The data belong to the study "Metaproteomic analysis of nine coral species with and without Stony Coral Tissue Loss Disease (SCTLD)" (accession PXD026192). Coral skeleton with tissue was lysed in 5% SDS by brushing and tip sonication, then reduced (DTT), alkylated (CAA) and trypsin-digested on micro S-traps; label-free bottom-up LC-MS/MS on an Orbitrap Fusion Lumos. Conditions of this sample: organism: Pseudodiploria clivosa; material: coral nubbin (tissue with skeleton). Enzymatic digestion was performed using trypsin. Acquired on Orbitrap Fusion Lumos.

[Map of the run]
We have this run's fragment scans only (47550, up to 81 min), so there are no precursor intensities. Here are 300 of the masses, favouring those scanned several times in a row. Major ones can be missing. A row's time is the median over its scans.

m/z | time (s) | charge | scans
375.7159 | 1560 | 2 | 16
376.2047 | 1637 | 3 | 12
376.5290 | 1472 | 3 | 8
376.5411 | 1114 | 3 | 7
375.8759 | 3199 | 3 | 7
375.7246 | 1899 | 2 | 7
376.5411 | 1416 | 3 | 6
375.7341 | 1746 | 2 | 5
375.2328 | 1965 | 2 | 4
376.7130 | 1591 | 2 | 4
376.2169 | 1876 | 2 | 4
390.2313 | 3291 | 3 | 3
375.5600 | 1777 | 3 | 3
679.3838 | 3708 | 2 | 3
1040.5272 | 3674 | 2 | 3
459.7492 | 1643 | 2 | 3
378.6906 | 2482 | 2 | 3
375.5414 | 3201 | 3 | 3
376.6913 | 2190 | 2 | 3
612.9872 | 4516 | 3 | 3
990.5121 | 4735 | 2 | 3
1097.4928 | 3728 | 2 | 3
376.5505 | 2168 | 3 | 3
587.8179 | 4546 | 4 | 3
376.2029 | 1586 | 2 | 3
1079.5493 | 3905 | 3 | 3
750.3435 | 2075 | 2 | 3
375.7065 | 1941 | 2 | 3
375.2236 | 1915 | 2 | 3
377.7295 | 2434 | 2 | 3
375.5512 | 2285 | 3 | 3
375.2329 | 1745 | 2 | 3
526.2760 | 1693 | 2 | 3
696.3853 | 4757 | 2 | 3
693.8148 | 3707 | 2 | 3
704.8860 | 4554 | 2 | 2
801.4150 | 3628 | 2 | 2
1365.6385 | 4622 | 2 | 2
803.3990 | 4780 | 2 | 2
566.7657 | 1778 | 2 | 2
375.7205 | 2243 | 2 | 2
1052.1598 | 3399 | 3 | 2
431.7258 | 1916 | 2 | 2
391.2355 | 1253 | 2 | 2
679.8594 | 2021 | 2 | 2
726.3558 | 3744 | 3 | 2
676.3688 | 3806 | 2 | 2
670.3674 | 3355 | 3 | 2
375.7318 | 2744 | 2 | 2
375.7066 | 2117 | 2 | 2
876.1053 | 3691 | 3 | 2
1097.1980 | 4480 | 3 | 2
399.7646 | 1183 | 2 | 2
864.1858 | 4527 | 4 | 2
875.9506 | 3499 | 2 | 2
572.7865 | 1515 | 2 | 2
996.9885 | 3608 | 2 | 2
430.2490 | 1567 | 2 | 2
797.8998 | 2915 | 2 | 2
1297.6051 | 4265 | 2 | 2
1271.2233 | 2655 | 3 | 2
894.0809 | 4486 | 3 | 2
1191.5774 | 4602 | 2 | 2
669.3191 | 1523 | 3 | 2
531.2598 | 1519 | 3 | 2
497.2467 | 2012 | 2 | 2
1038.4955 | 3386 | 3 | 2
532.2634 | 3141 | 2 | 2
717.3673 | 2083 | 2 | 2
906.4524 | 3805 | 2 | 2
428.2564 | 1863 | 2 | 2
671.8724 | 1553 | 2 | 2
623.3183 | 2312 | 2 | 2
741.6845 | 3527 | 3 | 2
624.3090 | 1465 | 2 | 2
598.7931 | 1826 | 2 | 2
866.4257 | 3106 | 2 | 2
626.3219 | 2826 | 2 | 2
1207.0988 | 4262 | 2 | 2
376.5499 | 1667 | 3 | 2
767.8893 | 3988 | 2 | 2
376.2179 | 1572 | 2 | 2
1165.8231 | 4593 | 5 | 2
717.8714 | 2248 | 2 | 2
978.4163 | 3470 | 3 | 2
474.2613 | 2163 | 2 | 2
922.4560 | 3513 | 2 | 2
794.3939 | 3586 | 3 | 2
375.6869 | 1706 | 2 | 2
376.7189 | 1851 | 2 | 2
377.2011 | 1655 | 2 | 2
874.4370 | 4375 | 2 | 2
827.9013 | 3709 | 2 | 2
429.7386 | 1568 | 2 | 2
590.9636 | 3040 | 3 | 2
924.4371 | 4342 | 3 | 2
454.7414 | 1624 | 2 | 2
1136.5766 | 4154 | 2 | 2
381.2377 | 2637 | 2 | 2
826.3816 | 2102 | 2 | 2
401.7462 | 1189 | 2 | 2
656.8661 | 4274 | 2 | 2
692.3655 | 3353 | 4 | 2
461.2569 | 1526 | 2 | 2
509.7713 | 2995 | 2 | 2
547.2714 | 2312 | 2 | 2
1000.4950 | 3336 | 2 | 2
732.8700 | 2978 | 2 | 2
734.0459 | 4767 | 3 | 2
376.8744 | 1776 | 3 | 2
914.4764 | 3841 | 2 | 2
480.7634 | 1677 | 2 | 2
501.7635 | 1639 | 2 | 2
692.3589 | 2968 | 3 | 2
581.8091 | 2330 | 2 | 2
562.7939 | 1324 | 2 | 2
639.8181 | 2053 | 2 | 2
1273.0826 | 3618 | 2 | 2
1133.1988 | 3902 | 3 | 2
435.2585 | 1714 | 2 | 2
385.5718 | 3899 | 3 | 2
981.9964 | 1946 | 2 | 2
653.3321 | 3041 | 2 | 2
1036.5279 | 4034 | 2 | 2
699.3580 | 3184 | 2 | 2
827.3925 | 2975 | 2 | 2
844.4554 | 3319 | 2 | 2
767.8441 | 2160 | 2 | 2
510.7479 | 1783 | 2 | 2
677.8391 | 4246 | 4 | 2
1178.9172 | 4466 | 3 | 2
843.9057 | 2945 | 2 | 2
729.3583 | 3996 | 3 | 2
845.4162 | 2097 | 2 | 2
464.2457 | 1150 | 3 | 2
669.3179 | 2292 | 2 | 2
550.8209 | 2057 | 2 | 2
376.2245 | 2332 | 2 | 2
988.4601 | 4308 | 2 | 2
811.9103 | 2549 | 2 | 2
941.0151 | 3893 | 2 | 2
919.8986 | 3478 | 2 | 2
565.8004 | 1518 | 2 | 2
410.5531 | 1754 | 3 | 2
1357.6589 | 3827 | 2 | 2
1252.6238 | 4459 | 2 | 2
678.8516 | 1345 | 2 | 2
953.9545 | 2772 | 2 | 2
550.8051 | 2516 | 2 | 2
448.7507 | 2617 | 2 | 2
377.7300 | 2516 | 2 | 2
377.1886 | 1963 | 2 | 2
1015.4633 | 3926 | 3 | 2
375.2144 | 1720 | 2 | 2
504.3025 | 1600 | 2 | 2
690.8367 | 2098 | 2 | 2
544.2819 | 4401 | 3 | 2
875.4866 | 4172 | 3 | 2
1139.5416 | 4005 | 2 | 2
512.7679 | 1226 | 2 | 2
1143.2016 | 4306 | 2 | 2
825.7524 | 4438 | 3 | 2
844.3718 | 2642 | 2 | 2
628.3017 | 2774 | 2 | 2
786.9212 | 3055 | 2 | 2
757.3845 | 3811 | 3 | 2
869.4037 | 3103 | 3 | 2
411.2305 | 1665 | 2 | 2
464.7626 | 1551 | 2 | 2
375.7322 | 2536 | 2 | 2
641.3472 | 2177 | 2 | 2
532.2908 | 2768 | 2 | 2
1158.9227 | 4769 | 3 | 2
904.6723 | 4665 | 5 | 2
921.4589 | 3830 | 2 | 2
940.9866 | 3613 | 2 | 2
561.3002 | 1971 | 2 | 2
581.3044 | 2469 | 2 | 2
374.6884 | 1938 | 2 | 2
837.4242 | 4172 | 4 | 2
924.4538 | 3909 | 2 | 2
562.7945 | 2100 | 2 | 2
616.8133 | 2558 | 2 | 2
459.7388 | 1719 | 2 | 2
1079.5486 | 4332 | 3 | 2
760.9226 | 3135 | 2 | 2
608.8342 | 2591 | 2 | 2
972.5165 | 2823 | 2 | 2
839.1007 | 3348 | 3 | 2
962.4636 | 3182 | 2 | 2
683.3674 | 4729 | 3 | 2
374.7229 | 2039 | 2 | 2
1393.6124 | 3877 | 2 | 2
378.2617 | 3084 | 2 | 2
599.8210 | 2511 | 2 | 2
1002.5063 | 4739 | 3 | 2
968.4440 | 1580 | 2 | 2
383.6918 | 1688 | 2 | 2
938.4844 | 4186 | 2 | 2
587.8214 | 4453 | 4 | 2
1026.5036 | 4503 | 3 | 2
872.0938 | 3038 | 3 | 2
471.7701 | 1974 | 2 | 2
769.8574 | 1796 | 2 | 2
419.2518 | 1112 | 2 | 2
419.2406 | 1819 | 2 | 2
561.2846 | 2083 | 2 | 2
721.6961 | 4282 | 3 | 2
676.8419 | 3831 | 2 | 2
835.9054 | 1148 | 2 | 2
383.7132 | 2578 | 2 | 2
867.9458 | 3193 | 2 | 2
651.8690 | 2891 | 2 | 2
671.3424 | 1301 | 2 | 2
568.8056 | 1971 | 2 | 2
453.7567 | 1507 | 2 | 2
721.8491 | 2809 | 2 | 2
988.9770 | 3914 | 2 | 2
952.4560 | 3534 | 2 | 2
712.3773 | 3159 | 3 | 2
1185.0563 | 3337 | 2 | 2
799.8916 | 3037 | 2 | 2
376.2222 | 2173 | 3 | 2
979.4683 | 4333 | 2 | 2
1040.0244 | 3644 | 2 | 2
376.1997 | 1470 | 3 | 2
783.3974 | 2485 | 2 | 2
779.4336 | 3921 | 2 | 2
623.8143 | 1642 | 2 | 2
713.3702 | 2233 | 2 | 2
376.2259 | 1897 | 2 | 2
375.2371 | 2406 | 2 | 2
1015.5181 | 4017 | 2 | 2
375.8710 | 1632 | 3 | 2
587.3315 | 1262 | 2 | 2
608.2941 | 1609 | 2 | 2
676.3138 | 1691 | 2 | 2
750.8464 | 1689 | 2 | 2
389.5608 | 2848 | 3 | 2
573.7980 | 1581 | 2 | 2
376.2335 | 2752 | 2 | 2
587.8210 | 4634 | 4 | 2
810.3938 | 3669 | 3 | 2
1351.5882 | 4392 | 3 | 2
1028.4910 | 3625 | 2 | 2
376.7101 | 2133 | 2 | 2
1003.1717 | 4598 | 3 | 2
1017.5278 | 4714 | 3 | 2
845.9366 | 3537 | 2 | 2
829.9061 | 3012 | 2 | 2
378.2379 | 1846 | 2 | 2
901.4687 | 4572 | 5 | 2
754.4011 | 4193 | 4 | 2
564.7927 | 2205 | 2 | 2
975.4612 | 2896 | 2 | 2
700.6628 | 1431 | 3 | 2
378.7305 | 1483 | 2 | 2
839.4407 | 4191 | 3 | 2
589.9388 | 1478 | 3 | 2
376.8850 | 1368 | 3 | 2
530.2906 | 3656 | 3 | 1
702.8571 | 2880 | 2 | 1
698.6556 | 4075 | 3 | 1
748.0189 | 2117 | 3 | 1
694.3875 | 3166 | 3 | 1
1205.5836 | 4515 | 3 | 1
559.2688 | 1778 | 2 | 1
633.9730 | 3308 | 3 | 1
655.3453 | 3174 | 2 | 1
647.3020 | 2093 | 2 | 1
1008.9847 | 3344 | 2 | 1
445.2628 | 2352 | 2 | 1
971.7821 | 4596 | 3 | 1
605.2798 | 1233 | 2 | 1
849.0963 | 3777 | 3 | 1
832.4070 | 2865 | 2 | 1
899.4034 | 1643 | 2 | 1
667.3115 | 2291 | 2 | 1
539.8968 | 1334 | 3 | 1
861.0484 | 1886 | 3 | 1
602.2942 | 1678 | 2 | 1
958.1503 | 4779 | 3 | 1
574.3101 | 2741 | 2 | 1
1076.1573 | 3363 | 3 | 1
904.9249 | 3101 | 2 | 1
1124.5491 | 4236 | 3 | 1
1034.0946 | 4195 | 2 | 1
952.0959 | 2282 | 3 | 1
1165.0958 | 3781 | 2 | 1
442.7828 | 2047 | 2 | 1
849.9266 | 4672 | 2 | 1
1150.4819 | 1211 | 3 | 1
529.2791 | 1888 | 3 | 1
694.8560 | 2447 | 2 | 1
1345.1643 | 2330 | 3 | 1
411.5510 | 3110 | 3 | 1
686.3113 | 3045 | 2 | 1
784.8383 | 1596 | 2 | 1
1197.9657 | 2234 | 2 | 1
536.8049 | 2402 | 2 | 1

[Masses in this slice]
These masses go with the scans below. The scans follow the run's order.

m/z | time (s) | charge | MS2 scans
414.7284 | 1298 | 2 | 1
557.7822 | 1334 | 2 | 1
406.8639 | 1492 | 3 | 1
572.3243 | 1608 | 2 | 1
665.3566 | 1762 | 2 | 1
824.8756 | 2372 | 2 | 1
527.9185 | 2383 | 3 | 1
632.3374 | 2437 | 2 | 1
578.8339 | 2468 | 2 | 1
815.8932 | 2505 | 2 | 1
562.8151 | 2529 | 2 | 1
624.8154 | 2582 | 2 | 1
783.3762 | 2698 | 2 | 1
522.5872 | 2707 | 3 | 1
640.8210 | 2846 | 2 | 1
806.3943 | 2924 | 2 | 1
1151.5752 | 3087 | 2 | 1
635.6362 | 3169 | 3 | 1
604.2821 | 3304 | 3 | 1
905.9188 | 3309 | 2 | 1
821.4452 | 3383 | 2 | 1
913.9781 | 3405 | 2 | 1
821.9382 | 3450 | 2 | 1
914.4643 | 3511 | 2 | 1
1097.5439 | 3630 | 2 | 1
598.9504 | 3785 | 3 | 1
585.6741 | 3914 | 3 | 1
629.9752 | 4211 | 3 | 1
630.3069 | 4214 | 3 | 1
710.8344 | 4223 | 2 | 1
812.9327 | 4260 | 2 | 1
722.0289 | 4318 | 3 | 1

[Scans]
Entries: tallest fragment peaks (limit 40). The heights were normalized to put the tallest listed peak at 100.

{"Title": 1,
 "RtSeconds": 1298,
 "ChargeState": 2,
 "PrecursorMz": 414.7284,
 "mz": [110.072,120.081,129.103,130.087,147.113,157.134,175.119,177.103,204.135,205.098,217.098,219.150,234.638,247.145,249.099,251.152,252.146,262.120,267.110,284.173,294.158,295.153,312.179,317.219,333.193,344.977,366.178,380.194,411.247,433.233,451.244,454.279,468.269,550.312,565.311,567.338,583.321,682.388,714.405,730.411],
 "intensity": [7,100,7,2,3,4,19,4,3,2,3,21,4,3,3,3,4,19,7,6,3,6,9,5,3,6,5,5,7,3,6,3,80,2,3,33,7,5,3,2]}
Peak identities: 175.119 (y(1)), 312.179 (y(2)), 411.247 (y(3)), 468.269 (y(4)), 234.638 (y(4)^2), 567.338 (y(5)), 284.173 (y(5)^2), 714.405 (y(6)), 262.120 (b(3)), 295.153 (y(2)-NH3), 451.244 (y(4)-NH3), 550.312 (y(5)-NH3), 177.103 (GF-CO internal), 205.098 (GF internal), 219.150 (FV-CO internal), 247.145 (FV internal), 294.158 (GVH internal), 110.072 (imm(H)), 120.081 (imm(F))
Peptide: GGFVGVHR
Confidence in the match: near certain, 99%
Could also be: none

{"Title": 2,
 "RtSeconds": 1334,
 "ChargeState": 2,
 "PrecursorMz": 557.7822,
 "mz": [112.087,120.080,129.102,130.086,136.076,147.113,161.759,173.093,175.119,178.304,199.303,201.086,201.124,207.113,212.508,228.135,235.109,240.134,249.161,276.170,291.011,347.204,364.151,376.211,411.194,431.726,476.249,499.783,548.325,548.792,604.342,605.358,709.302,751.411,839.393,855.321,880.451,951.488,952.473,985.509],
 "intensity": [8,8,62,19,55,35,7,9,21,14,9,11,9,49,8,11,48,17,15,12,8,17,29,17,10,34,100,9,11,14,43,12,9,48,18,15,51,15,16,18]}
Peak identities: 175.119 (y(1)), 276.170 (y(2)), 347.204 (y(3)), 476.249 (y(4)), 604.342 (y(5)), 751.411 (y(6)), 376.211 (y(6)^2), 880.451 (y(7)), 951.488 (y(8)), 235.109 (b(2)), 364.151 (b(3)), 839.393 (b(7)), 431.726 (y(7)-H2O^2), 411.194 (b(7)-H2O^2), 207.113 (a(2)), 173.093 (AT internal), 201.086 (AE internal), 112.087 (imm(R-NH3)), 120.080 (imm(F)), 136.076 (imm(Y))
Peptide: YAEFKEATR
Confidence in the match: near certain, 99%
Could also be: none

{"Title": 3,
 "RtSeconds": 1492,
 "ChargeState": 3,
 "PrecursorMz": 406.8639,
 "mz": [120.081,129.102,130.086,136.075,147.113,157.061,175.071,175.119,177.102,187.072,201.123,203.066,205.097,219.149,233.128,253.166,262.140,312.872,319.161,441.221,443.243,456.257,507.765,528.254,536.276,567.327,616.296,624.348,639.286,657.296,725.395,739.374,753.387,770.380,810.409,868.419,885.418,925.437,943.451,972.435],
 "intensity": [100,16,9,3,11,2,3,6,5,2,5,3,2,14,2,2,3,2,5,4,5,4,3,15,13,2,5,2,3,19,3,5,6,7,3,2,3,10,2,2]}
Peak identities: none made
Peptide: unidentified

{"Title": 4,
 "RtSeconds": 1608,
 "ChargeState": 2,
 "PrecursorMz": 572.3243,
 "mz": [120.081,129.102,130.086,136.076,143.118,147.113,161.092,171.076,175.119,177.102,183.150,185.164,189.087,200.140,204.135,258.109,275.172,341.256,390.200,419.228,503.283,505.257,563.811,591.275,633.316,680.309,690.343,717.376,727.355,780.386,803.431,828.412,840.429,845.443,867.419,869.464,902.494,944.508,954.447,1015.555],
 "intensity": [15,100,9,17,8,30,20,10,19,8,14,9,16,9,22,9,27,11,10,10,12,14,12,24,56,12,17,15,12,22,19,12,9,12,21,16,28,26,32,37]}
Peak identities: 147.113 (y(1)), 204.135 (y(2)), 275.172 (y(3)), 390.200 (y(4)), 503.283 (y(5)), 717.376 (y(7)), 845.443 (y(8)), 944.508 (y(9)), 1015.555 (y(10)), 200.140 (b(2)), 129.102 (y(1)-H2O), 130.086 (y(1)-NH3), 828.412 (y(8)-NH3), 563.811 (precursor-NH3^2)
Peptide: KAVQDVLDAGK
Confidence in the match: near certain, 99%
Could also be: none

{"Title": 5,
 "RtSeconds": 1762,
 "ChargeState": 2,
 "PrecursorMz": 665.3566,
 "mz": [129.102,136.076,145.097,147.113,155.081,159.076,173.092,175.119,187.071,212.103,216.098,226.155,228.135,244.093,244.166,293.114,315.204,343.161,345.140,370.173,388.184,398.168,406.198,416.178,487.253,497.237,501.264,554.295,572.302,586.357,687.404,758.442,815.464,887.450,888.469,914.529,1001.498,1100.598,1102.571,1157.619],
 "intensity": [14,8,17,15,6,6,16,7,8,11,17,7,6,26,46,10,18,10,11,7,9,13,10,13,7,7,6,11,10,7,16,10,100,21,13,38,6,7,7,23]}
Peak identities: 147.113 (y(1)), 244.166 (y(2)), 315.204 (y(3)), 586.357 (y(6)), 687.404 (y(7)), 758.442 (y(8)), 815.464 (y(9)), 914.529 (y(10)), 1100.598 (y(12)), 1157.619 (y(13)), 173.092 (b(2)), 416.178 (b(5)), 129.102 (y(1)-H2O), 226.155 (y(2)-H2O), 155.081 (b(2)-H2O), 212.103 (b(3)-H2O), 398.168 (b(5)-H2O), 497.237 (b(6)-H2O), 145.097 (a(2)), 388.184 (a(5)), 159.076 (TG internal), 187.071 (GE internal), 216.098 (TGG internal), 228.135 (VGA internal), 244.093 (GGE internal), 343.161 (GGEV internal), 345.140 (TGGE internal)
Peptide: ATGGEVGATSALAPK
Confidence in the match: near certain, 99%
Could also be: none

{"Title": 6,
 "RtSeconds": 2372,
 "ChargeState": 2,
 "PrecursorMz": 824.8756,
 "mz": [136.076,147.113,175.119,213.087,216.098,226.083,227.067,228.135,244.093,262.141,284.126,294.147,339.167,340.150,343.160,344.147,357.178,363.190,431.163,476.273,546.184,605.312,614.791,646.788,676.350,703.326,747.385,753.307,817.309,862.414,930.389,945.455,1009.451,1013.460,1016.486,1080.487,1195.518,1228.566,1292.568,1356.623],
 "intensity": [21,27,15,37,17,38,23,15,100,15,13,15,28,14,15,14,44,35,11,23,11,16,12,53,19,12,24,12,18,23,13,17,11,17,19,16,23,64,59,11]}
Peak identities: 147.113 (y(1)), 262.141 (y(2)), 363.190 (y(3)), 476.273 (y(4)), 605.312 (y(5)), 676.350 (y(6)), 747.385 (y(7)), 862.414 (y(8)), 1009.451 (y(9)), 1080.487 (y(10)), 1195.518 (y(11)), 1292.568 (y(12)), 646.788 (y(12)^2), 703.326 (y(13)^2), 244.093 (b(2)), 357.178 (b(3)), 945.455 (y(9)-CH4SO), 1016.486 (y(10)-CH4SO), 1228.566 (y(12)-CH4SO), 614.791 (y(12)-CH4SO^2), 226.083 (b(2)-H2O), 227.067 (b(2)-NH3), 339.167 (b(3)-H2O), 340.150 (b(3)-NH3), 216.098 (a(2)), 213.087 (PN[Deamidated] internal), 284.126 (PN[Deamidated]A internal), 431.163 (PN[Deamidated]AM[Oxidation] internal), 546.184 (PN[Deamidated]AM[Oxidation]N[Deamidated] internal)
Peptide: QDLPN[Deamidated]AM[Oxidation]N[Deamidated]AAEITDK
Confidence in the match: near certain, 99%
Could also be: none

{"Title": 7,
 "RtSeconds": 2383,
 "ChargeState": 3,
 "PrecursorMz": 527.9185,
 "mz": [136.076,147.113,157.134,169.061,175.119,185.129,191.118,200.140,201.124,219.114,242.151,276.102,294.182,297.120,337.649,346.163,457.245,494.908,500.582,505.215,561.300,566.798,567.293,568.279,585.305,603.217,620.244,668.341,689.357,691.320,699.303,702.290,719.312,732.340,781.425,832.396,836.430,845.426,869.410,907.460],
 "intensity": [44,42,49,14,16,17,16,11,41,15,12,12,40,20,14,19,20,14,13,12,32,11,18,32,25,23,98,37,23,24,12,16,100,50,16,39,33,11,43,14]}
Peak identities: 147.113 (y(1)), 294.182 (y(2)), 457.245 (y(3)), 585.305 (y(4)), 732.340 (y(5)), 845.426 (y(6)), 567.293 (y(4)-H2O), 568.279 (y(4)-NH3), 668.341 (y(5)-CH4SO), 781.425 (y(6)-CH4SO), 169.061 (b(2)-H2O), 297.120 (b(3)-H2O), 505.215 (b(5)-H2O), 620.244 (b(6)-H2O), 719.312 (b(7)-H2O), 832.396 (b(8)-H2O), 276.102 (M[Oxidation]Q internal), 136.076 (imm(Y))
Peptide: EGQAHDVLM[Oxidation]QYFK
Confidence in the match: near certain, 99%
Could also be: none

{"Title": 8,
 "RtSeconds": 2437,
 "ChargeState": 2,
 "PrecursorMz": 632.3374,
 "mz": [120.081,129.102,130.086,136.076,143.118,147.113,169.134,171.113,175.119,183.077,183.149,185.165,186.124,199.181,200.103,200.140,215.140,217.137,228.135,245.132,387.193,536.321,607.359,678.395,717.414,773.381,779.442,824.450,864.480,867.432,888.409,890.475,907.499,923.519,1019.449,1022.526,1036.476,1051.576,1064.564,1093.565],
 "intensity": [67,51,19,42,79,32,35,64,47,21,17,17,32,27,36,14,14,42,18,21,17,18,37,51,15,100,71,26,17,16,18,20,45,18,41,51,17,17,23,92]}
Peak identities: 175.119 (y(1)), 536.321 (y(4)), 607.359 (y(5)), 678.395 (y(6)), 779.442 (y(7)), 907.499 (y(8)), 1022.526 (y(9)), 1093.565 (y(10)), 171.113 (b(2)), 890.475 (y(8)-NH3), 143.118 (a(2)), 120.081 (imm(F))
Peptide: AVAN[Deamidated]QTAATFLR
Confidence in the match: near certain, 99%
Could also be: none

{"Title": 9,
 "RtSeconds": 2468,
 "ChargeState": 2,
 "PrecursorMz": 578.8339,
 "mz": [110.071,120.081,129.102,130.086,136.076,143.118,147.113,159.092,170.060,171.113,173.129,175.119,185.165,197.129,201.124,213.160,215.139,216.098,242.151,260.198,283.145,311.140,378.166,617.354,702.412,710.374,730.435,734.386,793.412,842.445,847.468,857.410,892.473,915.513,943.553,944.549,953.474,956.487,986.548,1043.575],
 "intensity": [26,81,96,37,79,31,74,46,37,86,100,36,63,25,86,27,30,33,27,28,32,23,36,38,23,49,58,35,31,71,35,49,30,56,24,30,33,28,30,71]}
Peak identities: 147.113 (y(1)), 260.198 (y(2)), 617.354 (y(5)), 730.435 (y(6)), 915.513 (y(8)), 986.548 (y(9)), 1043.575 (y(10)), 171.113 (b(2)), 242.151 (b(3)), 129.102 (y(1)-H2O), 130.086 (y(1)-NH3), 143.118 (a(2))
Peptide: LGAGQIEEVIK
Confidence in the match: near certain, 99%
Could also be: none

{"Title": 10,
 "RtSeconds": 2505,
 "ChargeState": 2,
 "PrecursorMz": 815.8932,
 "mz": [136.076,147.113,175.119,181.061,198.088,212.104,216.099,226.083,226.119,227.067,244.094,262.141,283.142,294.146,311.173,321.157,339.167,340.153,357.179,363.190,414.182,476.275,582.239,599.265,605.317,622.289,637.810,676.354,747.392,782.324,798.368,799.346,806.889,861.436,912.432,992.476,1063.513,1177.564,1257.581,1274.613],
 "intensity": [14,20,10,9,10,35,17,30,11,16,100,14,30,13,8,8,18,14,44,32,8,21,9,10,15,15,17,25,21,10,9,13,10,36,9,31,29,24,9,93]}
Against scan 6, the neutral mass is about 17.96 Da lighter. Shared peaks include scan 6's b(3), y(1), y(2), y(3), y(4), y(5), y(6) and y(7). Moved by the same mass, divided by the ion's charge: that scan's y(11) to 1177.564, y(12) to 1274.613, y(12)^2 to 637.810.
Peak identities: 147.113 (y(1)), 262.141 (y(2)), 363.190 (y(3)), 476.275 (y(4)), 605.317 (y(5)), 676.354 (y(6)), 747.392 (y(7)), 861.436 (y(8)), 992.476 (y(9)), 1063.513 (y(10)), 1177.564 (y(11)), 1274.613 (y(12)), 637.810 (y(12)^2), 244.094 (b(2)), 357.179 (b(3)), 1257.581 (y(12)-NH3), 226.083 (b(2)-H2O), 227.067 (b(2)-NH3), 339.167 (b(3)-H2O), 340.153 (b(3)-NH3), 622.289 (b(6)-NH3), 216.099 (a(2)), 806.889 (precursor-H2O^2), 212.104 (PN internal), 283.142 (PNA internal), 414.182 (PNAM internal), 599.265 (PNAMNA internal)
Peptide: QDLPNAMNAAEITDK
Confidence in the match: near certain, 99%
Could also be: none

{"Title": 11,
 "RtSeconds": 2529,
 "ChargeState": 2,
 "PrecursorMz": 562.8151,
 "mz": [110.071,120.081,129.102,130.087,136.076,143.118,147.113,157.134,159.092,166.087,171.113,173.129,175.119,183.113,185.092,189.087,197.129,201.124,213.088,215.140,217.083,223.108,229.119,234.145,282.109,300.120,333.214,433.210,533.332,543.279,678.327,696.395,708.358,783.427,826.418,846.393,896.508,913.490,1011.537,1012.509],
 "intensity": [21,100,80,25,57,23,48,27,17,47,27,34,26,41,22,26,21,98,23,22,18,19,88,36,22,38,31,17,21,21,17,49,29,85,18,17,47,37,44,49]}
Peak identities: 147.113 (y(1)), 234.145 (y(2)), 333.214 (y(3)), 533.332 (y(5)), 696.395 (y(6)), 783.427 (y(7)), 896.508 (y(8)), 1011.537 (y(9)), 229.119 (b(2)), 129.102 (y(1)-H2O), 130.087 (y(1)-NH3), 201.124 (a(2)), 136.076 (imm(Y))
Peptide: LN[Deamidated]LSYTVVSK
Confidence in the match: near certain, 99%
Could also be: none

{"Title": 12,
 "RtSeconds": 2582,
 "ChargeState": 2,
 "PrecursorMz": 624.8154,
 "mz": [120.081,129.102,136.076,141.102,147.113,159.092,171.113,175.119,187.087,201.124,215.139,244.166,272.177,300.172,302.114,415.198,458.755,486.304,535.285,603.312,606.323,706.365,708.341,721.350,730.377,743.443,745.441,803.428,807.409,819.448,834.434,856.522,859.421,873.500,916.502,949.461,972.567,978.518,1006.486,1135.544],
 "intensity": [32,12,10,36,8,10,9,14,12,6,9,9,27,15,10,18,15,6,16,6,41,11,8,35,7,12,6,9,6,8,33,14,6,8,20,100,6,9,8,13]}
Peak identities: 175.119 (y(1)), 535.285 (y(5)), 606.323 (y(6)), 721.350 (y(7)), 834.434 (y(8)), 949.461 (y(9)), 1135.544 (y(10)), 300.172 (b(2)), 415.198 (b(3)), 272.177 (a(2)), 302.114 (WD internal), 159.092 (imm(W))
Peptide: LWDLN[Deamidated]AGTTTR
Confidence in the match: near certain, 99%
Could also be: none

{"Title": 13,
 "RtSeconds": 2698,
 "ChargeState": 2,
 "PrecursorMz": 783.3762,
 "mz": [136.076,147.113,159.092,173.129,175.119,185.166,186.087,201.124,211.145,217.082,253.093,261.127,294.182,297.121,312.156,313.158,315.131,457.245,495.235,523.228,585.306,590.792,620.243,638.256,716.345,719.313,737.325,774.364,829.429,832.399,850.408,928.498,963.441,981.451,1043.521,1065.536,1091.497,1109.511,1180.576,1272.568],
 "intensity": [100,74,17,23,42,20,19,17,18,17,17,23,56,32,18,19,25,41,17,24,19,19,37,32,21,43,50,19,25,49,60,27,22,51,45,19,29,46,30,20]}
Relative to scan 7, this peptide measures about 16.00 Da lighter. Recurring here: that scan's y(1), y(2), y(3) and y(4). Shifted by that mass: that scan's y(5) to 716.345, y(6) to 829.429.
Peak identities: 147.113 (y(1)), 294.182 (y(2)), 457.245 (y(3)), 585.306 (y(4)), 716.345 (y(5)), 829.429 (y(6)), 928.498 (y(7)), 1043.521 (y(8)), 1180.576 (y(9)), 590.792 (y(9)^2), 315.131 (b(3)), 523.228 (b(5)), 638.256 (b(6)), 737.325 (b(7)), 850.408 (b(8)), 981.451 (b(9)), 1109.511 (b(10)), 1272.568 (b(11)), 297.121 (b(3)-H2O), 620.243 (b(6)-H2O), 719.313 (b(7)-H2O), 832.399 (b(8)-H2O), 963.441 (b(9)-H2O), 1091.497 (b(10)-H2O), 495.235 (a(5)), 774.364 (precursor-H2O^2), 186.087 (GQ internal), 253.093 (HD internal), 136.076 (imm(Y))
Peptide: EGQAHDVLMQYFK
Confidence in the match: near certain, 99%
Could also be: none

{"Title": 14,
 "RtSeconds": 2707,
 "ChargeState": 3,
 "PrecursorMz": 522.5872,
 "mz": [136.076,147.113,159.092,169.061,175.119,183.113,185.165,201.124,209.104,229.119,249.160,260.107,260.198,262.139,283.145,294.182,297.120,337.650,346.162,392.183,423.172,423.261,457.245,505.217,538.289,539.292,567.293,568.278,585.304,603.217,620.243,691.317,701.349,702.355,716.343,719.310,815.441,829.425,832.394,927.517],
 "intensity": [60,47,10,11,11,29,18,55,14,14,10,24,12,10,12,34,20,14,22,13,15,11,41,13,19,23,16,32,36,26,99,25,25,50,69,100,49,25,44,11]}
The same neutral mass as scan 13, at another charge and at about the same time. Shared peaks include that scan's y(1), y(2), y(3), y(4), y(5) and y(6).
Peak identities: 147.113 (y(1)), 294.182 (y(2)), 457.245 (y(3)), 585.304 (y(4)), 716.343 (y(5)), 829.425 (y(6)), 567.293 (y(4)-H2O), 568.278 (y(4)-NH3), 169.061 (b(2)-H2O), 297.120 (b(3)-H2O), 505.217 (b(5)-H2O), 620.243 (b(6)-H2O), 719.310 (b(7)-H2O), 832.394 (b(8)-H2O), 209.104 (AH internal), 260.107 (MQ internal), 423.172 (MQY internal), 136.076 (imm(Y))
Peptide: EGQAHDVLMQYFK
Confidence in the match: near certain, 99%
Could also be: none

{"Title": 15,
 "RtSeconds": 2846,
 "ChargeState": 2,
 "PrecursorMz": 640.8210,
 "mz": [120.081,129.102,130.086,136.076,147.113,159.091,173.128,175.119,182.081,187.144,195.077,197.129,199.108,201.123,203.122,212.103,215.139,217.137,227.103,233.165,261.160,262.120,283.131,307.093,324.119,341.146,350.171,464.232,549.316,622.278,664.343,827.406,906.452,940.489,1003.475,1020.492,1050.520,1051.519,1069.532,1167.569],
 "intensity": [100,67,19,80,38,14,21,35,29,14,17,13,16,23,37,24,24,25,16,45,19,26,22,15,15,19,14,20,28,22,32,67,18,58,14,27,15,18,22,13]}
Peak identities: 175.119 (y(1)), 549.316 (y(4)), 664.343 (y(5)), 827.406 (y(6)), 940.489 (y(7)), 1069.532 (y(8)), 212.103 (b(2)), 341.146 (b(3)), 1051.519 (y(8)-H2O), 195.077 (b(2)-NH3), 324.119 (b(3)-NH3), 199.108 (PE-CO internal), 227.103 (PE internal), 233.165 (FL-CO internal), 261.160 (FL internal), 262.120 (NF internal), 120.081 (imm(F)), 136.076 (imm(Y))
Peptide: NPELYN[Deamidated]NFLR
Confidence in the match: very likely, 95%
Could also be: none

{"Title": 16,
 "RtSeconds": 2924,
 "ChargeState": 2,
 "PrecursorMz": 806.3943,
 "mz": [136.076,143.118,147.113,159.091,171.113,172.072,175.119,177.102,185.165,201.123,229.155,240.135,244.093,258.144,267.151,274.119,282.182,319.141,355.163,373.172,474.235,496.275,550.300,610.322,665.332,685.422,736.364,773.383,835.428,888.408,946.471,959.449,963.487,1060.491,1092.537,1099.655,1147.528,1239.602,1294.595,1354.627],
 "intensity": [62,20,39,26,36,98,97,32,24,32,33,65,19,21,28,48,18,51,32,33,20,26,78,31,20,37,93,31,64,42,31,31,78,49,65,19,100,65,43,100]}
Peak identities: 175.119 (y(1)), 550.300 (y(4)), 665.332 (y(5)), 736.364 (y(6)), 835.428 (y(7)), 963.487 (y(8)), 1092.537 (y(9)), 1239.602 (y(10)), 1354.627 (y(11)), 258.144 (b(2)), 373.172 (b(3)), 474.235 (b(8)^2), 946.471 (y(8)-NH3), 240.135 (b(2)-H2O), 355.163 (b(3)-H2O), 143.118 (VA-CO internal), 171.113 (VA internal)
Peptide: EKDFEQVADFIDR
Confidence in the match: very likely, 90%
Could also be: none

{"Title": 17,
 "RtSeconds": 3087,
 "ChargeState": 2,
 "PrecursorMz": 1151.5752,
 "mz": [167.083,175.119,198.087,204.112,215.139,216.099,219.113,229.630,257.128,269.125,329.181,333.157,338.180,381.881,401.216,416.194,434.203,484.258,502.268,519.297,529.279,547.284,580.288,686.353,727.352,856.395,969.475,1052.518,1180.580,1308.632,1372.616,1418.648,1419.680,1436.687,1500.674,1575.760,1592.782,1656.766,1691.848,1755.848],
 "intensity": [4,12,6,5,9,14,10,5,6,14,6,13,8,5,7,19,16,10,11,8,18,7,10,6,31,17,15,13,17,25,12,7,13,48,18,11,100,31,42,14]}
Peak identities: 175.119 (y(1)), 338.180 (y(2)), 580.288 (y(4)), 727.352 (y(5)), 856.395 (y(6)), 969.475 (y(7)), 1372.616 (y(10)), 1500.674 (y(11)), 1656.766 (y(13)), 1755.848 (y(14)), 219.113 (b(2)), 333.157 (b(3)), 434.203 (b(4)), 547.284 (b(5)), 1575.760 (b(14)), 1052.518 (y(8)-CH4SO), 1180.580 (y(9)-CH4SO), 1308.632 (y(10)-CH4SO), 1436.687 (y(11)-CH4SO), 1592.782 (y(13)-CH4SO), 1691.848 (y(14)-CH4SO), 416.194 (b(4)-H2O), 529.279 (b(5)-H2O), 686.353 (b(7)-NH3), 198.087 (NT-H2O internal), 215.139 (TL internal), 216.099 (NT internal), 329.181 (NTL internal)
Peptide: FANTLVGVQQQM[Oxidation]LEFNQYR
Confidence in the match: near certain, 99%
Could also be: none

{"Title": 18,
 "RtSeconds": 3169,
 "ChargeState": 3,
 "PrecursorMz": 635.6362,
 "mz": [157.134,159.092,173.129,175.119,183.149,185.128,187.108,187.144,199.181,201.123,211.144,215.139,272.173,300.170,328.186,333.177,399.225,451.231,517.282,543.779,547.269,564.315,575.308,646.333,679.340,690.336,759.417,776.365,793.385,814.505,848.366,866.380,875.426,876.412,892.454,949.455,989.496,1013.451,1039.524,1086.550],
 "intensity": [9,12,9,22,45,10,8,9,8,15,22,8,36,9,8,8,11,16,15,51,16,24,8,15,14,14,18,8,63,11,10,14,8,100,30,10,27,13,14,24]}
Peak identities: 175.119 (y(1)), 451.231 (y(3)), 564.315 (y(4)), 679.340 (y(5)), 793.385 (y(6)), 892.454 (y(7)), 1039.524 (y(8)), 517.282 (b(5)), 866.380 (b(8)), 1013.451 (b(9)), 776.365 (y(6)-NH3), 875.426 (y(7)-NH3), 848.366 (b(8)-H2O)
Peptide: KGMSIM[Oxidation]N[Deamidated]SFVNDLFER
Confidence in the match: very likely, 90%
Could also be: none

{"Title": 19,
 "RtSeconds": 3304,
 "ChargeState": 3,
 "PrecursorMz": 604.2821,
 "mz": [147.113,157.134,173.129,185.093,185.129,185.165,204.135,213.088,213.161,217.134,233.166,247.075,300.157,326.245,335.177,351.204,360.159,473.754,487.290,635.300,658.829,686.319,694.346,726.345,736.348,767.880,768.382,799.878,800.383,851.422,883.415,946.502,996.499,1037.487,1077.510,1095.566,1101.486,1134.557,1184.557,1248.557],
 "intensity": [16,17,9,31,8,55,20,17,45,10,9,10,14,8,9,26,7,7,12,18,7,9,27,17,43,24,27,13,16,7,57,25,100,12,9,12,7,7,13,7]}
Peak identities: 147.113 (y(1)), 204.135 (y(2)), 351.204 (y(3)), 686.319 (y(6)), 1077.510 (y(9)), 726.345 (y(12)^2), 799.878 (y(13)^2), 213.088 (b(2)), 360.159 (b(3)), 694.346 (y(12)-CH4SO^2), 767.880 (y(13)-CH4SO^2), 185.093 (a(2)), 768.382 (y(13)-CH4SO^2 M+1), 800.383 (y(13)^2 M+1)
Peptide: DPFAM[Oxidation]RPFFGYN[Deamidated]FGK
Confidence in the match: very likely, 95%
Could also be: none

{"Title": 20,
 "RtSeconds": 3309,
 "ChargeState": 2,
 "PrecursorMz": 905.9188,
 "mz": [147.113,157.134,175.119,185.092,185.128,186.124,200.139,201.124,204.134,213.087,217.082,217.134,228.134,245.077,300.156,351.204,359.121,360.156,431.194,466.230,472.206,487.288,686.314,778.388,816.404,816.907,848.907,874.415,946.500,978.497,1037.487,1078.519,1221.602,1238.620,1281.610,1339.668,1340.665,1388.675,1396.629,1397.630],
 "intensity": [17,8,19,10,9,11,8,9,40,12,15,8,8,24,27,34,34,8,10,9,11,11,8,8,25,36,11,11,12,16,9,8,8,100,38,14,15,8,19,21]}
The same neutral mass as scan 19, at another charge and at about the same time. The peaks in common include scan 19's b(2), b(3), y(1), y(2), y(3) and y(6).
Peak identities: 147.113 (y(1)), 204.134 (y(2)), 351.204 (y(3)), 466.230 (y(4)), 686.314 (y(6)), 213.087 (b(2)), 360.156 (b(3)), 431.194 (b(4)), 186.124 (y(2)-H2O), 1281.610 (b(11)-CH4SO), 1396.629 (b(12)-CH4SO), 185.092 (a(2)), 1397.630 (b(12)-CH4SO M+1)
Peptide: DPFAM[Oxidation]RPFFGYN[Deamidated]FGK
Confidence in the match: near certain, 98%
Could also be: none

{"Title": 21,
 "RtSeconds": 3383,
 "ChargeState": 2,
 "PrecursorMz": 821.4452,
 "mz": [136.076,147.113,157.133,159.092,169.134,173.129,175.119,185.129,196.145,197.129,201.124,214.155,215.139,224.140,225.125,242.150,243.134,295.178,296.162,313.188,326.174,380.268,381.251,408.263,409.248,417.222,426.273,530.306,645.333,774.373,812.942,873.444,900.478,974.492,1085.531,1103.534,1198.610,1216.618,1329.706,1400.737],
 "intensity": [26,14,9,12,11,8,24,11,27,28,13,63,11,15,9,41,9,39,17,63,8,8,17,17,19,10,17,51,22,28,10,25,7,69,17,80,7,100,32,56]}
Peak identities: 175.119 (y(1)), 417.222 (y(3)), 530.306 (y(4)), 645.333 (y(5)), 774.373 (y(6)), 873.444 (y(7)), 974.492 (y(8)), 1103.534 (y(9)), 1216.618 (y(10)), 1329.706 (y(11)), 1400.737 (y(12)), 242.150 (b(2)), 313.188 (b(3)), 426.273 (b(4)), 1085.531 (y(9)-H2O), 1198.610 (y(10)-H2O), 224.140 (b(2)-H2O), 225.125 (b(2)-NH3), 295.178 (b(3)-H2O), 296.162 (b(3)-NH3), 408.263 (b(4)-H2O), 409.248 (b(4)-NH3), 214.155 (a(2)), 157.133 (IA-CO internal), 173.129 (TV-CO internal), 185.129 (IA internal), 201.124 (TV internal), 215.139 (LE-CO internal), 243.134 (LE internal)
Peptide: QIAILETVEDIQNR
Confidence in the match: near certain, 99%
Could also be: none

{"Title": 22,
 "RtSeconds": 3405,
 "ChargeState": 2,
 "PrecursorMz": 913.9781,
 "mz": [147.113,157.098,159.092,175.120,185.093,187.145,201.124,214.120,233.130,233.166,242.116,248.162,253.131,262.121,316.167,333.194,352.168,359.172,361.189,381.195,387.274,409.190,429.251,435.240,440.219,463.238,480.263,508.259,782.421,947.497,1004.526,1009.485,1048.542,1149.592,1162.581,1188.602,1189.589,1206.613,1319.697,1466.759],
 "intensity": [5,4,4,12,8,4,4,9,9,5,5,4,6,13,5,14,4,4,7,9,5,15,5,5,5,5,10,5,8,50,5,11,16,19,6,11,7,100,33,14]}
Peak identities: 175.120 (y(1)), 387.274 (y(3)), 947.497 (y(8)), 1048.542 (y(9)), 1149.592 (y(10)), 1206.613 (y(11)), 1319.697 (y(12)), 1466.759 (y(13)), 157.098 (b(2)), 214.120 (b(3)), 361.189 (b(4)), 508.259 (b(5)), 1188.602 (y(11)-H2O), 1189.589 (y(11)-NH3), 333.194 (a(4)), 480.263 (a(5)), 262.121 (GGF internal), 352.168 (GFF internal), 409.190 (GGFF internal)
Peptide: VGGFFIGTTPNGYELVR
Confidence in the match: near certain, 99%
Could also be: none

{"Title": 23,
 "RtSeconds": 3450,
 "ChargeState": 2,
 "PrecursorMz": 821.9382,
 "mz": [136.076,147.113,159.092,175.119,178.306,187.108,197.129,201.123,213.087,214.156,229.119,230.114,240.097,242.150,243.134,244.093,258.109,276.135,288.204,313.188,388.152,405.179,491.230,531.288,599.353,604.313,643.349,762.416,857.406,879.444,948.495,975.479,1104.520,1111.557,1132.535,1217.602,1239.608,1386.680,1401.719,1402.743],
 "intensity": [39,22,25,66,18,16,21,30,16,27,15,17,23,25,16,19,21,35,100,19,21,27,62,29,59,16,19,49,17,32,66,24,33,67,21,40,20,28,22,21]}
Against scan 21, the neutral mass is about 0.99 Da heavier. Shared peaks include scan 21's b(2), b(3) and y(1). Shifted by that mass: that scan's y(4) to 531.288, y(8) to 975.479, y(9) to 1104.520, y(10) to 1217.602, y(12) to 1401.719.
Peak identities: 175.119 (y(1)), 531.288 (y(4)), 975.479 (y(8)), 1104.520 (y(9)), 1217.602 (y(10)), 1401.719 (y(12)), 242.150 (b(2)), 313.188 (b(3)), 857.406 (y(7)-NH3), 214.156 (a(2))
Peptide: QIAILETVEDIQN[Deamidated]R
Confidence in the match: very likely, 95%
Could also be: none

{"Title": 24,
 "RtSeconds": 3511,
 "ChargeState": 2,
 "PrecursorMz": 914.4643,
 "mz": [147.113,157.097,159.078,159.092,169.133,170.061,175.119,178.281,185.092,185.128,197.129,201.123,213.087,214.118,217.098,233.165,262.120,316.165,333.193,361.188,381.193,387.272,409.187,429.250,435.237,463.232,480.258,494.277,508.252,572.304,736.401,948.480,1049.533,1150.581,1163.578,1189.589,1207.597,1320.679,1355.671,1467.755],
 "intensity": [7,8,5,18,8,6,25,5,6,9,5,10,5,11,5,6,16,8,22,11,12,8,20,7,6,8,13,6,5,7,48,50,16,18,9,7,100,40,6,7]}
Compared with scan 22, this peptide measures about 0.97 Da heavier. Shared peaks include scan 22's b(2), b(3), b(4), b(5), y(1) and y(3). Moved by the same mass: scan 22's y(8) to 948.480, y(9) to 1049.533, y(10) to 1150.581, y(11) to 1207.597, y(12) to 1320.679.
Peak identities: 175.119 (y(1)), 387.272 (y(3)), 736.401 (y(6)), 948.480 (y(8)), 1049.533 (y(9)), 1150.581 (y(10)), 1207.597 (y(11)), 1320.679 (y(12)), 1467.755 (y(13)), 157.097 (b(2)), 214.118 (b(3)), 361.188 (b(4)), 508.252 (b(5)), 1189.589 (y(11)-H2O), 333.193 (a(4)), 480.258 (a(5)), 159.078 (GT internal), 185.092 (PN[Deamidated]-CO internal), 213.087 (PN[Deamidated] internal), 262.120 (GGF internal), 409.187 (GGFF internal)
Peptide: VGGFFIGTTPN[Deamidated]GYELVR
Confidence in the match: near certain, 99%
Could also be: none

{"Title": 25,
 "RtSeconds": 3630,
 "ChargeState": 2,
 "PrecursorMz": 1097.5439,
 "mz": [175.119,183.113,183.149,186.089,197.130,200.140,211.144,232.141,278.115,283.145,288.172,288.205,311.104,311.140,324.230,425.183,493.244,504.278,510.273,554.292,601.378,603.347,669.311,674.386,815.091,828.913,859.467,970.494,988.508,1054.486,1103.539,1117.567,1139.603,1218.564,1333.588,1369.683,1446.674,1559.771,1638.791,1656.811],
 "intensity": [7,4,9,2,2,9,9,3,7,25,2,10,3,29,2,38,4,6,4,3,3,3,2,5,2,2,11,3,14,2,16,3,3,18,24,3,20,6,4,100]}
Peak identities: 175.119 (y(1)), 288.205 (y(2)), 504.278 (y(4)), 603.347 (y(5)), 674.386 (y(6)), 859.467 (y(8)), 988.508 (y(9)), 1103.539 (y(10)), 1218.564 (y(11)), 1333.588 (y(12)), 1446.674 (y(13)), 1559.771 (y(14)), 1656.811 (y(15)), 828.913 (y(15)^2), 311.140 (b(2)), 425.183 (b(3)), 970.494 (y(9)-H2O), 1638.791 (y(15)-H2O), 283.145 (a(2)), 183.149 (IP-CO internal), 186.089 (GQ internal), 211.144 (IP internal), 278.115 (YN internal), 324.230 (IPI internal), 669.311 (PIIDDD internal)
Peptide: FYNIPIIDDDEGQAVSELR
Confidence in the match: near certain, 99%
Could also be: none

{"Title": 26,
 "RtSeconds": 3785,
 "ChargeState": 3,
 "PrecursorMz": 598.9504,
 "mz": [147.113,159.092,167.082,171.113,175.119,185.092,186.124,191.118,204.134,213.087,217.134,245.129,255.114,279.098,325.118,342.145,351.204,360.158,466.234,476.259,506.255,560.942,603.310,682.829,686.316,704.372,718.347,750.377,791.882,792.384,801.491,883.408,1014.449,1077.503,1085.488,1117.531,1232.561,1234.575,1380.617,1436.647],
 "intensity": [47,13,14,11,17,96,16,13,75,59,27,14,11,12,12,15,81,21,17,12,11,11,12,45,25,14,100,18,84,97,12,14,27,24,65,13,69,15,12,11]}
Relative to scan 20, this peptide measures about 15.99 Da lighter. The peaks in common include scan 20's b(2), b(3), y(1), y(2), y(3), y(4) and y(6).
Peak identities: 147.113 (y(1)), 204.134 (y(2)), 351.204 (y(3)), 466.234 (y(4)), 686.316 (y(6)), 1077.503 (y(9)), 682.829 (y(11)^2), 791.882 (y(13)^2), 213.087 (b(2)), 360.158 (b(3)), 718.347 (b(6)), 186.124 (y(2)-H2O), 342.145 (b(3)-H2O), 185.092 (a(2)), 217.134 (PF-CO internal), 245.129 (PF internal), 279.098 (YN[Deamidated] internal), 506.255 (FAMR internal), 603.310 (PFAMR internal), 792.384 (y(13)^2 M+1)
Peptide: DPFAMRPFFGYN[Deamidated]FGK
Confidence in the match: near certain, 99%
Could also be: none

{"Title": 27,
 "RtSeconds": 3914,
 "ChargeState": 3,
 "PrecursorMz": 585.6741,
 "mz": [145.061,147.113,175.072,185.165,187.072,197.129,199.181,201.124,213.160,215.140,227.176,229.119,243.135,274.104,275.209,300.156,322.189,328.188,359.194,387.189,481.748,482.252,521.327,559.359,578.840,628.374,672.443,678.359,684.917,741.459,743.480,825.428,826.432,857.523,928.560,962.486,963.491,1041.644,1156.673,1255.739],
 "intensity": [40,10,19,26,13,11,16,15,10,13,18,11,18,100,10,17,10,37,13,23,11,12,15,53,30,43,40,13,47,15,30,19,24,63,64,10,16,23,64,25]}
Peak identities: 147.113 (y(1)), 1156.673 (y(9)), 578.840 (y(9)^2), 1255.739 (y(10)), 628.374 (y(10)^2), 684.917 (y(11)^2), 201.124 (b(2)), 387.189 (b(4)), 359.194 (a(4)), 274.104 (SGE internal), 300.156 (GEL internal)
Peptide: ISGELVRWNATRKPK
Confidence in the match: very likely, 85%
Could also be: none of these, long shot, 15%

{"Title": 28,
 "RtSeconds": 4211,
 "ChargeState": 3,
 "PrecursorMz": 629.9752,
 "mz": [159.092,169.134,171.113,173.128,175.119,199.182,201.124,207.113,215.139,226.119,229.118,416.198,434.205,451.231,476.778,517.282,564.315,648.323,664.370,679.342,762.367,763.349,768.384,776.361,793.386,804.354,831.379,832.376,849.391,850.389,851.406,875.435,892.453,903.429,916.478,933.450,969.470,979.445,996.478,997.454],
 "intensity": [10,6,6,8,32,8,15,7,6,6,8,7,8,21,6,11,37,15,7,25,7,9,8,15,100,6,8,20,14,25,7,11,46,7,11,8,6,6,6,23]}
Compared with scan 18, the neutral mass is about 16.98 Da lighter. Shared peaks include scan 18's b(5), y(1), y(3), y(4), y(5), y(6) and y(7). Shifted by that mass: that scan's b(8) to 849.391.
Peak identities: 175.119 (y(1)), 451.231 (y(3)), 226.119 (y(3)^2), 564.315 (y(4)), 679.342 (y(5)), 793.386 (y(6)), 892.453 (y(7)), 517.282 (b(5)), 648.323 (b(6)), 762.367 (b(7)), 849.391 (b(8)), 434.205 (y(3)-NH3), 776.361 (y(6)-NH3), 875.435 (y(7)-NH3), 831.379 (b(8)-H2O), 832.376 (b(8)-NH3), 416.198 (b(8)-H2O^2), 979.445 (b(9)-NH3), 173.128 (SI-CO internal), 201.124 (SI internal), 229.118 (DL internal)
Peptide: KGMSIMNSFVNDLFER
Confidence in the match: near certain, 99%
Could also be: none

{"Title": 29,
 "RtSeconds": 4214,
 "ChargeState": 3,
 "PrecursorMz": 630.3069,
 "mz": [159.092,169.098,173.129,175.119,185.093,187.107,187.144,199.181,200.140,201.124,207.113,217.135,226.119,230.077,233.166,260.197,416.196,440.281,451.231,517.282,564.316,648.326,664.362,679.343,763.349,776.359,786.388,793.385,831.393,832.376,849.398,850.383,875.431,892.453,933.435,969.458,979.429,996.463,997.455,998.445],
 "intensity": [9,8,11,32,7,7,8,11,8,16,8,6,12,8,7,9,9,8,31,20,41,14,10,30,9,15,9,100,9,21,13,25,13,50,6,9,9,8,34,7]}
Against scan 28, this peptide measures about 1.00 Da heavier. Shared peaks include scan 28's b(6), y(1), y(3), y(3)^2, y(4), y(5), y(6) and y(7). Moved by the same mass: that scan's b(7) to 763.349, b(8) to 850.383.
Peak identities: 175.119 (y(1)), 451.231 (y(3)), 226.119 (y(3)^2), 564.316 (y(4)), 679.343 (y(5)), 793.385 (y(6)), 892.453 (y(7)), 517.282 (b(5)), 648.326 (b(6)), 763.349 (b(7)), 850.383 (b(8)), 997.455 (b(9)), 776.359 (y(6)-NH3), 875.431 (y(7)-NH3), 169.098 (b(2)-NH3), 832.376 (b(8)-H2O), 969.458 (a(9)), 173.129 (SI-CO internal), 201.124 (SI internal), 230.077 (ND internal)
Peptide: KGMSIMN[Deamidated]SFVNDLFER
Confidence in the match: very likely, 90%
Could also be: KGMSIMNSFVNDLFER via the M+1 peak, long shot, 10%

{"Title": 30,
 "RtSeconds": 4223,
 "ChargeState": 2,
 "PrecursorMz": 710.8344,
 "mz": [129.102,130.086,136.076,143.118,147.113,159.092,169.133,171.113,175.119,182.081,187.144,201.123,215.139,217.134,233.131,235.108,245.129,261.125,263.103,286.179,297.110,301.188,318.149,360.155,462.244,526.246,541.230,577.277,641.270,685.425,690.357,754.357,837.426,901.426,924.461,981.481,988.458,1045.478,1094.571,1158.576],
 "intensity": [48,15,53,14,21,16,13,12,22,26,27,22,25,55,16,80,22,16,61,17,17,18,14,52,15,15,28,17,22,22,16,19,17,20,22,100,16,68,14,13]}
Peak identities: 175.119 (y(1)), 526.246 (y(4)), 641.270 (y(5)), 754.357 (y(6)), 901.426 (y(7)), 988.458 (y(8)), 1045.478 (y(9)), 263.103 (b(2)), 462.244 (y(4)-CH4SO), 577.277 (y(5)-CH4SO), 690.357 (y(6)-CH4SO), 837.426 (y(7)-CH4SO), 924.461 (y(8)-CH4SO), 981.481 (y(9)-CH4SO), 1094.571 (y(10)-CH4SO), 235.108 (a(2))
Peptide: DFIGSFIDM[Oxidation]FGR
Confidence in the match: near certain, 99%
Could also be: none

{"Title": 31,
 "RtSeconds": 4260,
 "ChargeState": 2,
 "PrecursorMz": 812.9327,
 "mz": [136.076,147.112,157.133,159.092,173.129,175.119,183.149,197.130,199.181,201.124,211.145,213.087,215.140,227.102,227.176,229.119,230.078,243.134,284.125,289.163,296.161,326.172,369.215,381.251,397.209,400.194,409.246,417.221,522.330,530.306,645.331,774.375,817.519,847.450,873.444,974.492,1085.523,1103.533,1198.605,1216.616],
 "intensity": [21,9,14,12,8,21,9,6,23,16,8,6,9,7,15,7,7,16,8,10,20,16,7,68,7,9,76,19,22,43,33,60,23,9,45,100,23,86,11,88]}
Relative to scan 21, this peptide measures about 17.03 Da lighter. Shared peaks include that scan's y(3), y(4), y(5), y(6), y(7), y(8), y(9) and y(10). Shifted by that mass: scan 21's b(3) to 296.161, b(4) to 409.246.
Peak identities: 175.119 (y(1)), 289.163 (y(2)), 417.221 (y(3)), 530.306 (y(4)), 645.331 (y(5)), 774.375 (y(6)), 873.444 (y(7)), 974.492 (y(8)), 1103.533 (y(9)), 1216.616 (y(10)), 296.161 (b(3)), 409.246 (b(4)), 522.330 (b(5)), 400.194 (y(3)-NH3), 1085.523 (y(9)-H2O), 1198.605 (y(10)-H2O), 197.130 (a(2)), 381.251 (a(4)), 173.129 (TV-CO internal), 199.181 (IL-CO internal), 201.124 (TV internal), 215.140 (LE-CO internal), 227.176 (IL internal), 229.119 (VE internal), 243.134 (LE internal)
Peptide: [Gln->pyro-Glu]-QIAILETVEDIQNR
Confidence in the match: near certain, 99%
Could also be: none

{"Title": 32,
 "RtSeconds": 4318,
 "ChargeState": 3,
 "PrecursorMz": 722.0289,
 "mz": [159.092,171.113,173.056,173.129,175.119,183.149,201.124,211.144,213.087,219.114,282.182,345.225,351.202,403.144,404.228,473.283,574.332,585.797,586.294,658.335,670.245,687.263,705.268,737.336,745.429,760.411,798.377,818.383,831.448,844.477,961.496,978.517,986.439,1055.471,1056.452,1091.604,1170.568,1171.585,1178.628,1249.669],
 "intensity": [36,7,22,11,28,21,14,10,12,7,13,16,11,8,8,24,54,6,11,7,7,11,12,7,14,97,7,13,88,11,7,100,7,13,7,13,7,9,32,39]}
Peak identities: 175.119 (y(1)), 345.225 (y(3)), 473.283 (y(4)), 574.332 (y(5)), 760.411 (y(6)), 831.448 (y(7)), 978.517 (y(8)), 1091.604 (y(9)), 1178.628 (y(10)), 1249.669 (y(11)), 173.056 (b(2)), 403.144 (b(4)), 705.268 (b(7)), 986.439 (b(10)), 961.496 (y(8)-NH3), 687.263 (b(7)-H2O), 1055.471 (b(11)-H2O), 1056.452 (b(11)-NH3), 171.113 (GL internal), 173.129 (SI-CO internal), 183.149 (PI-CO internal), 201.124 (SI internal), 211.144 (PI internal), 219.114 (FA internal), 282.182 (PIA internal), 159.092 (imm(W))
Peptide: GN[Deamidated]ETSTNPIASIFAWTQGLR
Confidence in the match: very likely, 95%
Could also be: none

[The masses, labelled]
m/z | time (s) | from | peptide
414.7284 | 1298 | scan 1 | GGFVGVHR
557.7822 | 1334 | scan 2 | YAEFKEATR
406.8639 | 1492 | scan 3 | unknown
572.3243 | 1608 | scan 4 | KAVQDVLDAGK
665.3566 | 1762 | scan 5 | ATGGEVGATSALAPK
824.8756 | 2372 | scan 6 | QDLPN[Deamidated]AM[Oxidation]N[Deamidated]AAEITDK
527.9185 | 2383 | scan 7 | EGQAHDVLM[Oxidation]QYFK
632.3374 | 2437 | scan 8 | AVAN[Deamidated]QTAATFLR
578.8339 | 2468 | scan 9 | LGAGQIEEVIK
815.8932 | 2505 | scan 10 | QDLPNAMNAAEITDK
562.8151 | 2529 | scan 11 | LN[Deamidated]LSYTVVSK
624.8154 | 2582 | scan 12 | LWDLN[Deamidated]AGTTTR
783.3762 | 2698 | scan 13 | EGQAHDVLMQYFK
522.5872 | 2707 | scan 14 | EGQAHDVLMQYFK
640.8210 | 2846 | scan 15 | NPELYN[Deamidated]NFLR
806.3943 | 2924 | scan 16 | EKDFEQVADFIDR
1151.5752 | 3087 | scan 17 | FANTLVGVQQQM[Oxidation]LEFNQYR
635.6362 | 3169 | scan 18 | KGMSIM[Oxidation]N[Deamidated]SFVNDLFER
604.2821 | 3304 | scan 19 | DPFAM[Oxidation]RPFFGYN[Deamidated]FGK
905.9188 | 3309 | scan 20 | DPFAM[Oxidation]RPFFGYN[Deamidated]FGK
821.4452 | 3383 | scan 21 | QIAILETVEDIQNR
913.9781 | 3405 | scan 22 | VGGFFIGTTPNGYELVR
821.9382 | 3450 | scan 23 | QIAILETVEDIQN[Deamidated]R
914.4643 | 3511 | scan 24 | VGGFFIGTTPN[Deamidated]GYELVR
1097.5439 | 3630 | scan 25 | FYNIPIIDDDEGQAVSELR
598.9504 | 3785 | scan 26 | DPFAMRPFFGYN[Deamidated]FGK
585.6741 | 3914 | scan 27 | ISGELVRWNATRKPK
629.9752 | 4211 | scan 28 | KGMSIMNSFVNDLFER
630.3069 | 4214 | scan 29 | KGMSIMN[Deamidated]SFVNDLFER
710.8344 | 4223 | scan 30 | DFIGSFIDM[Oxidation]FGR
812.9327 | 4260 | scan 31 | [Gln->pyro-Glu]-QIAILETVEDIQNR
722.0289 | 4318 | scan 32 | GN[Deamidated]ETSTNPIASIFAWTQGLR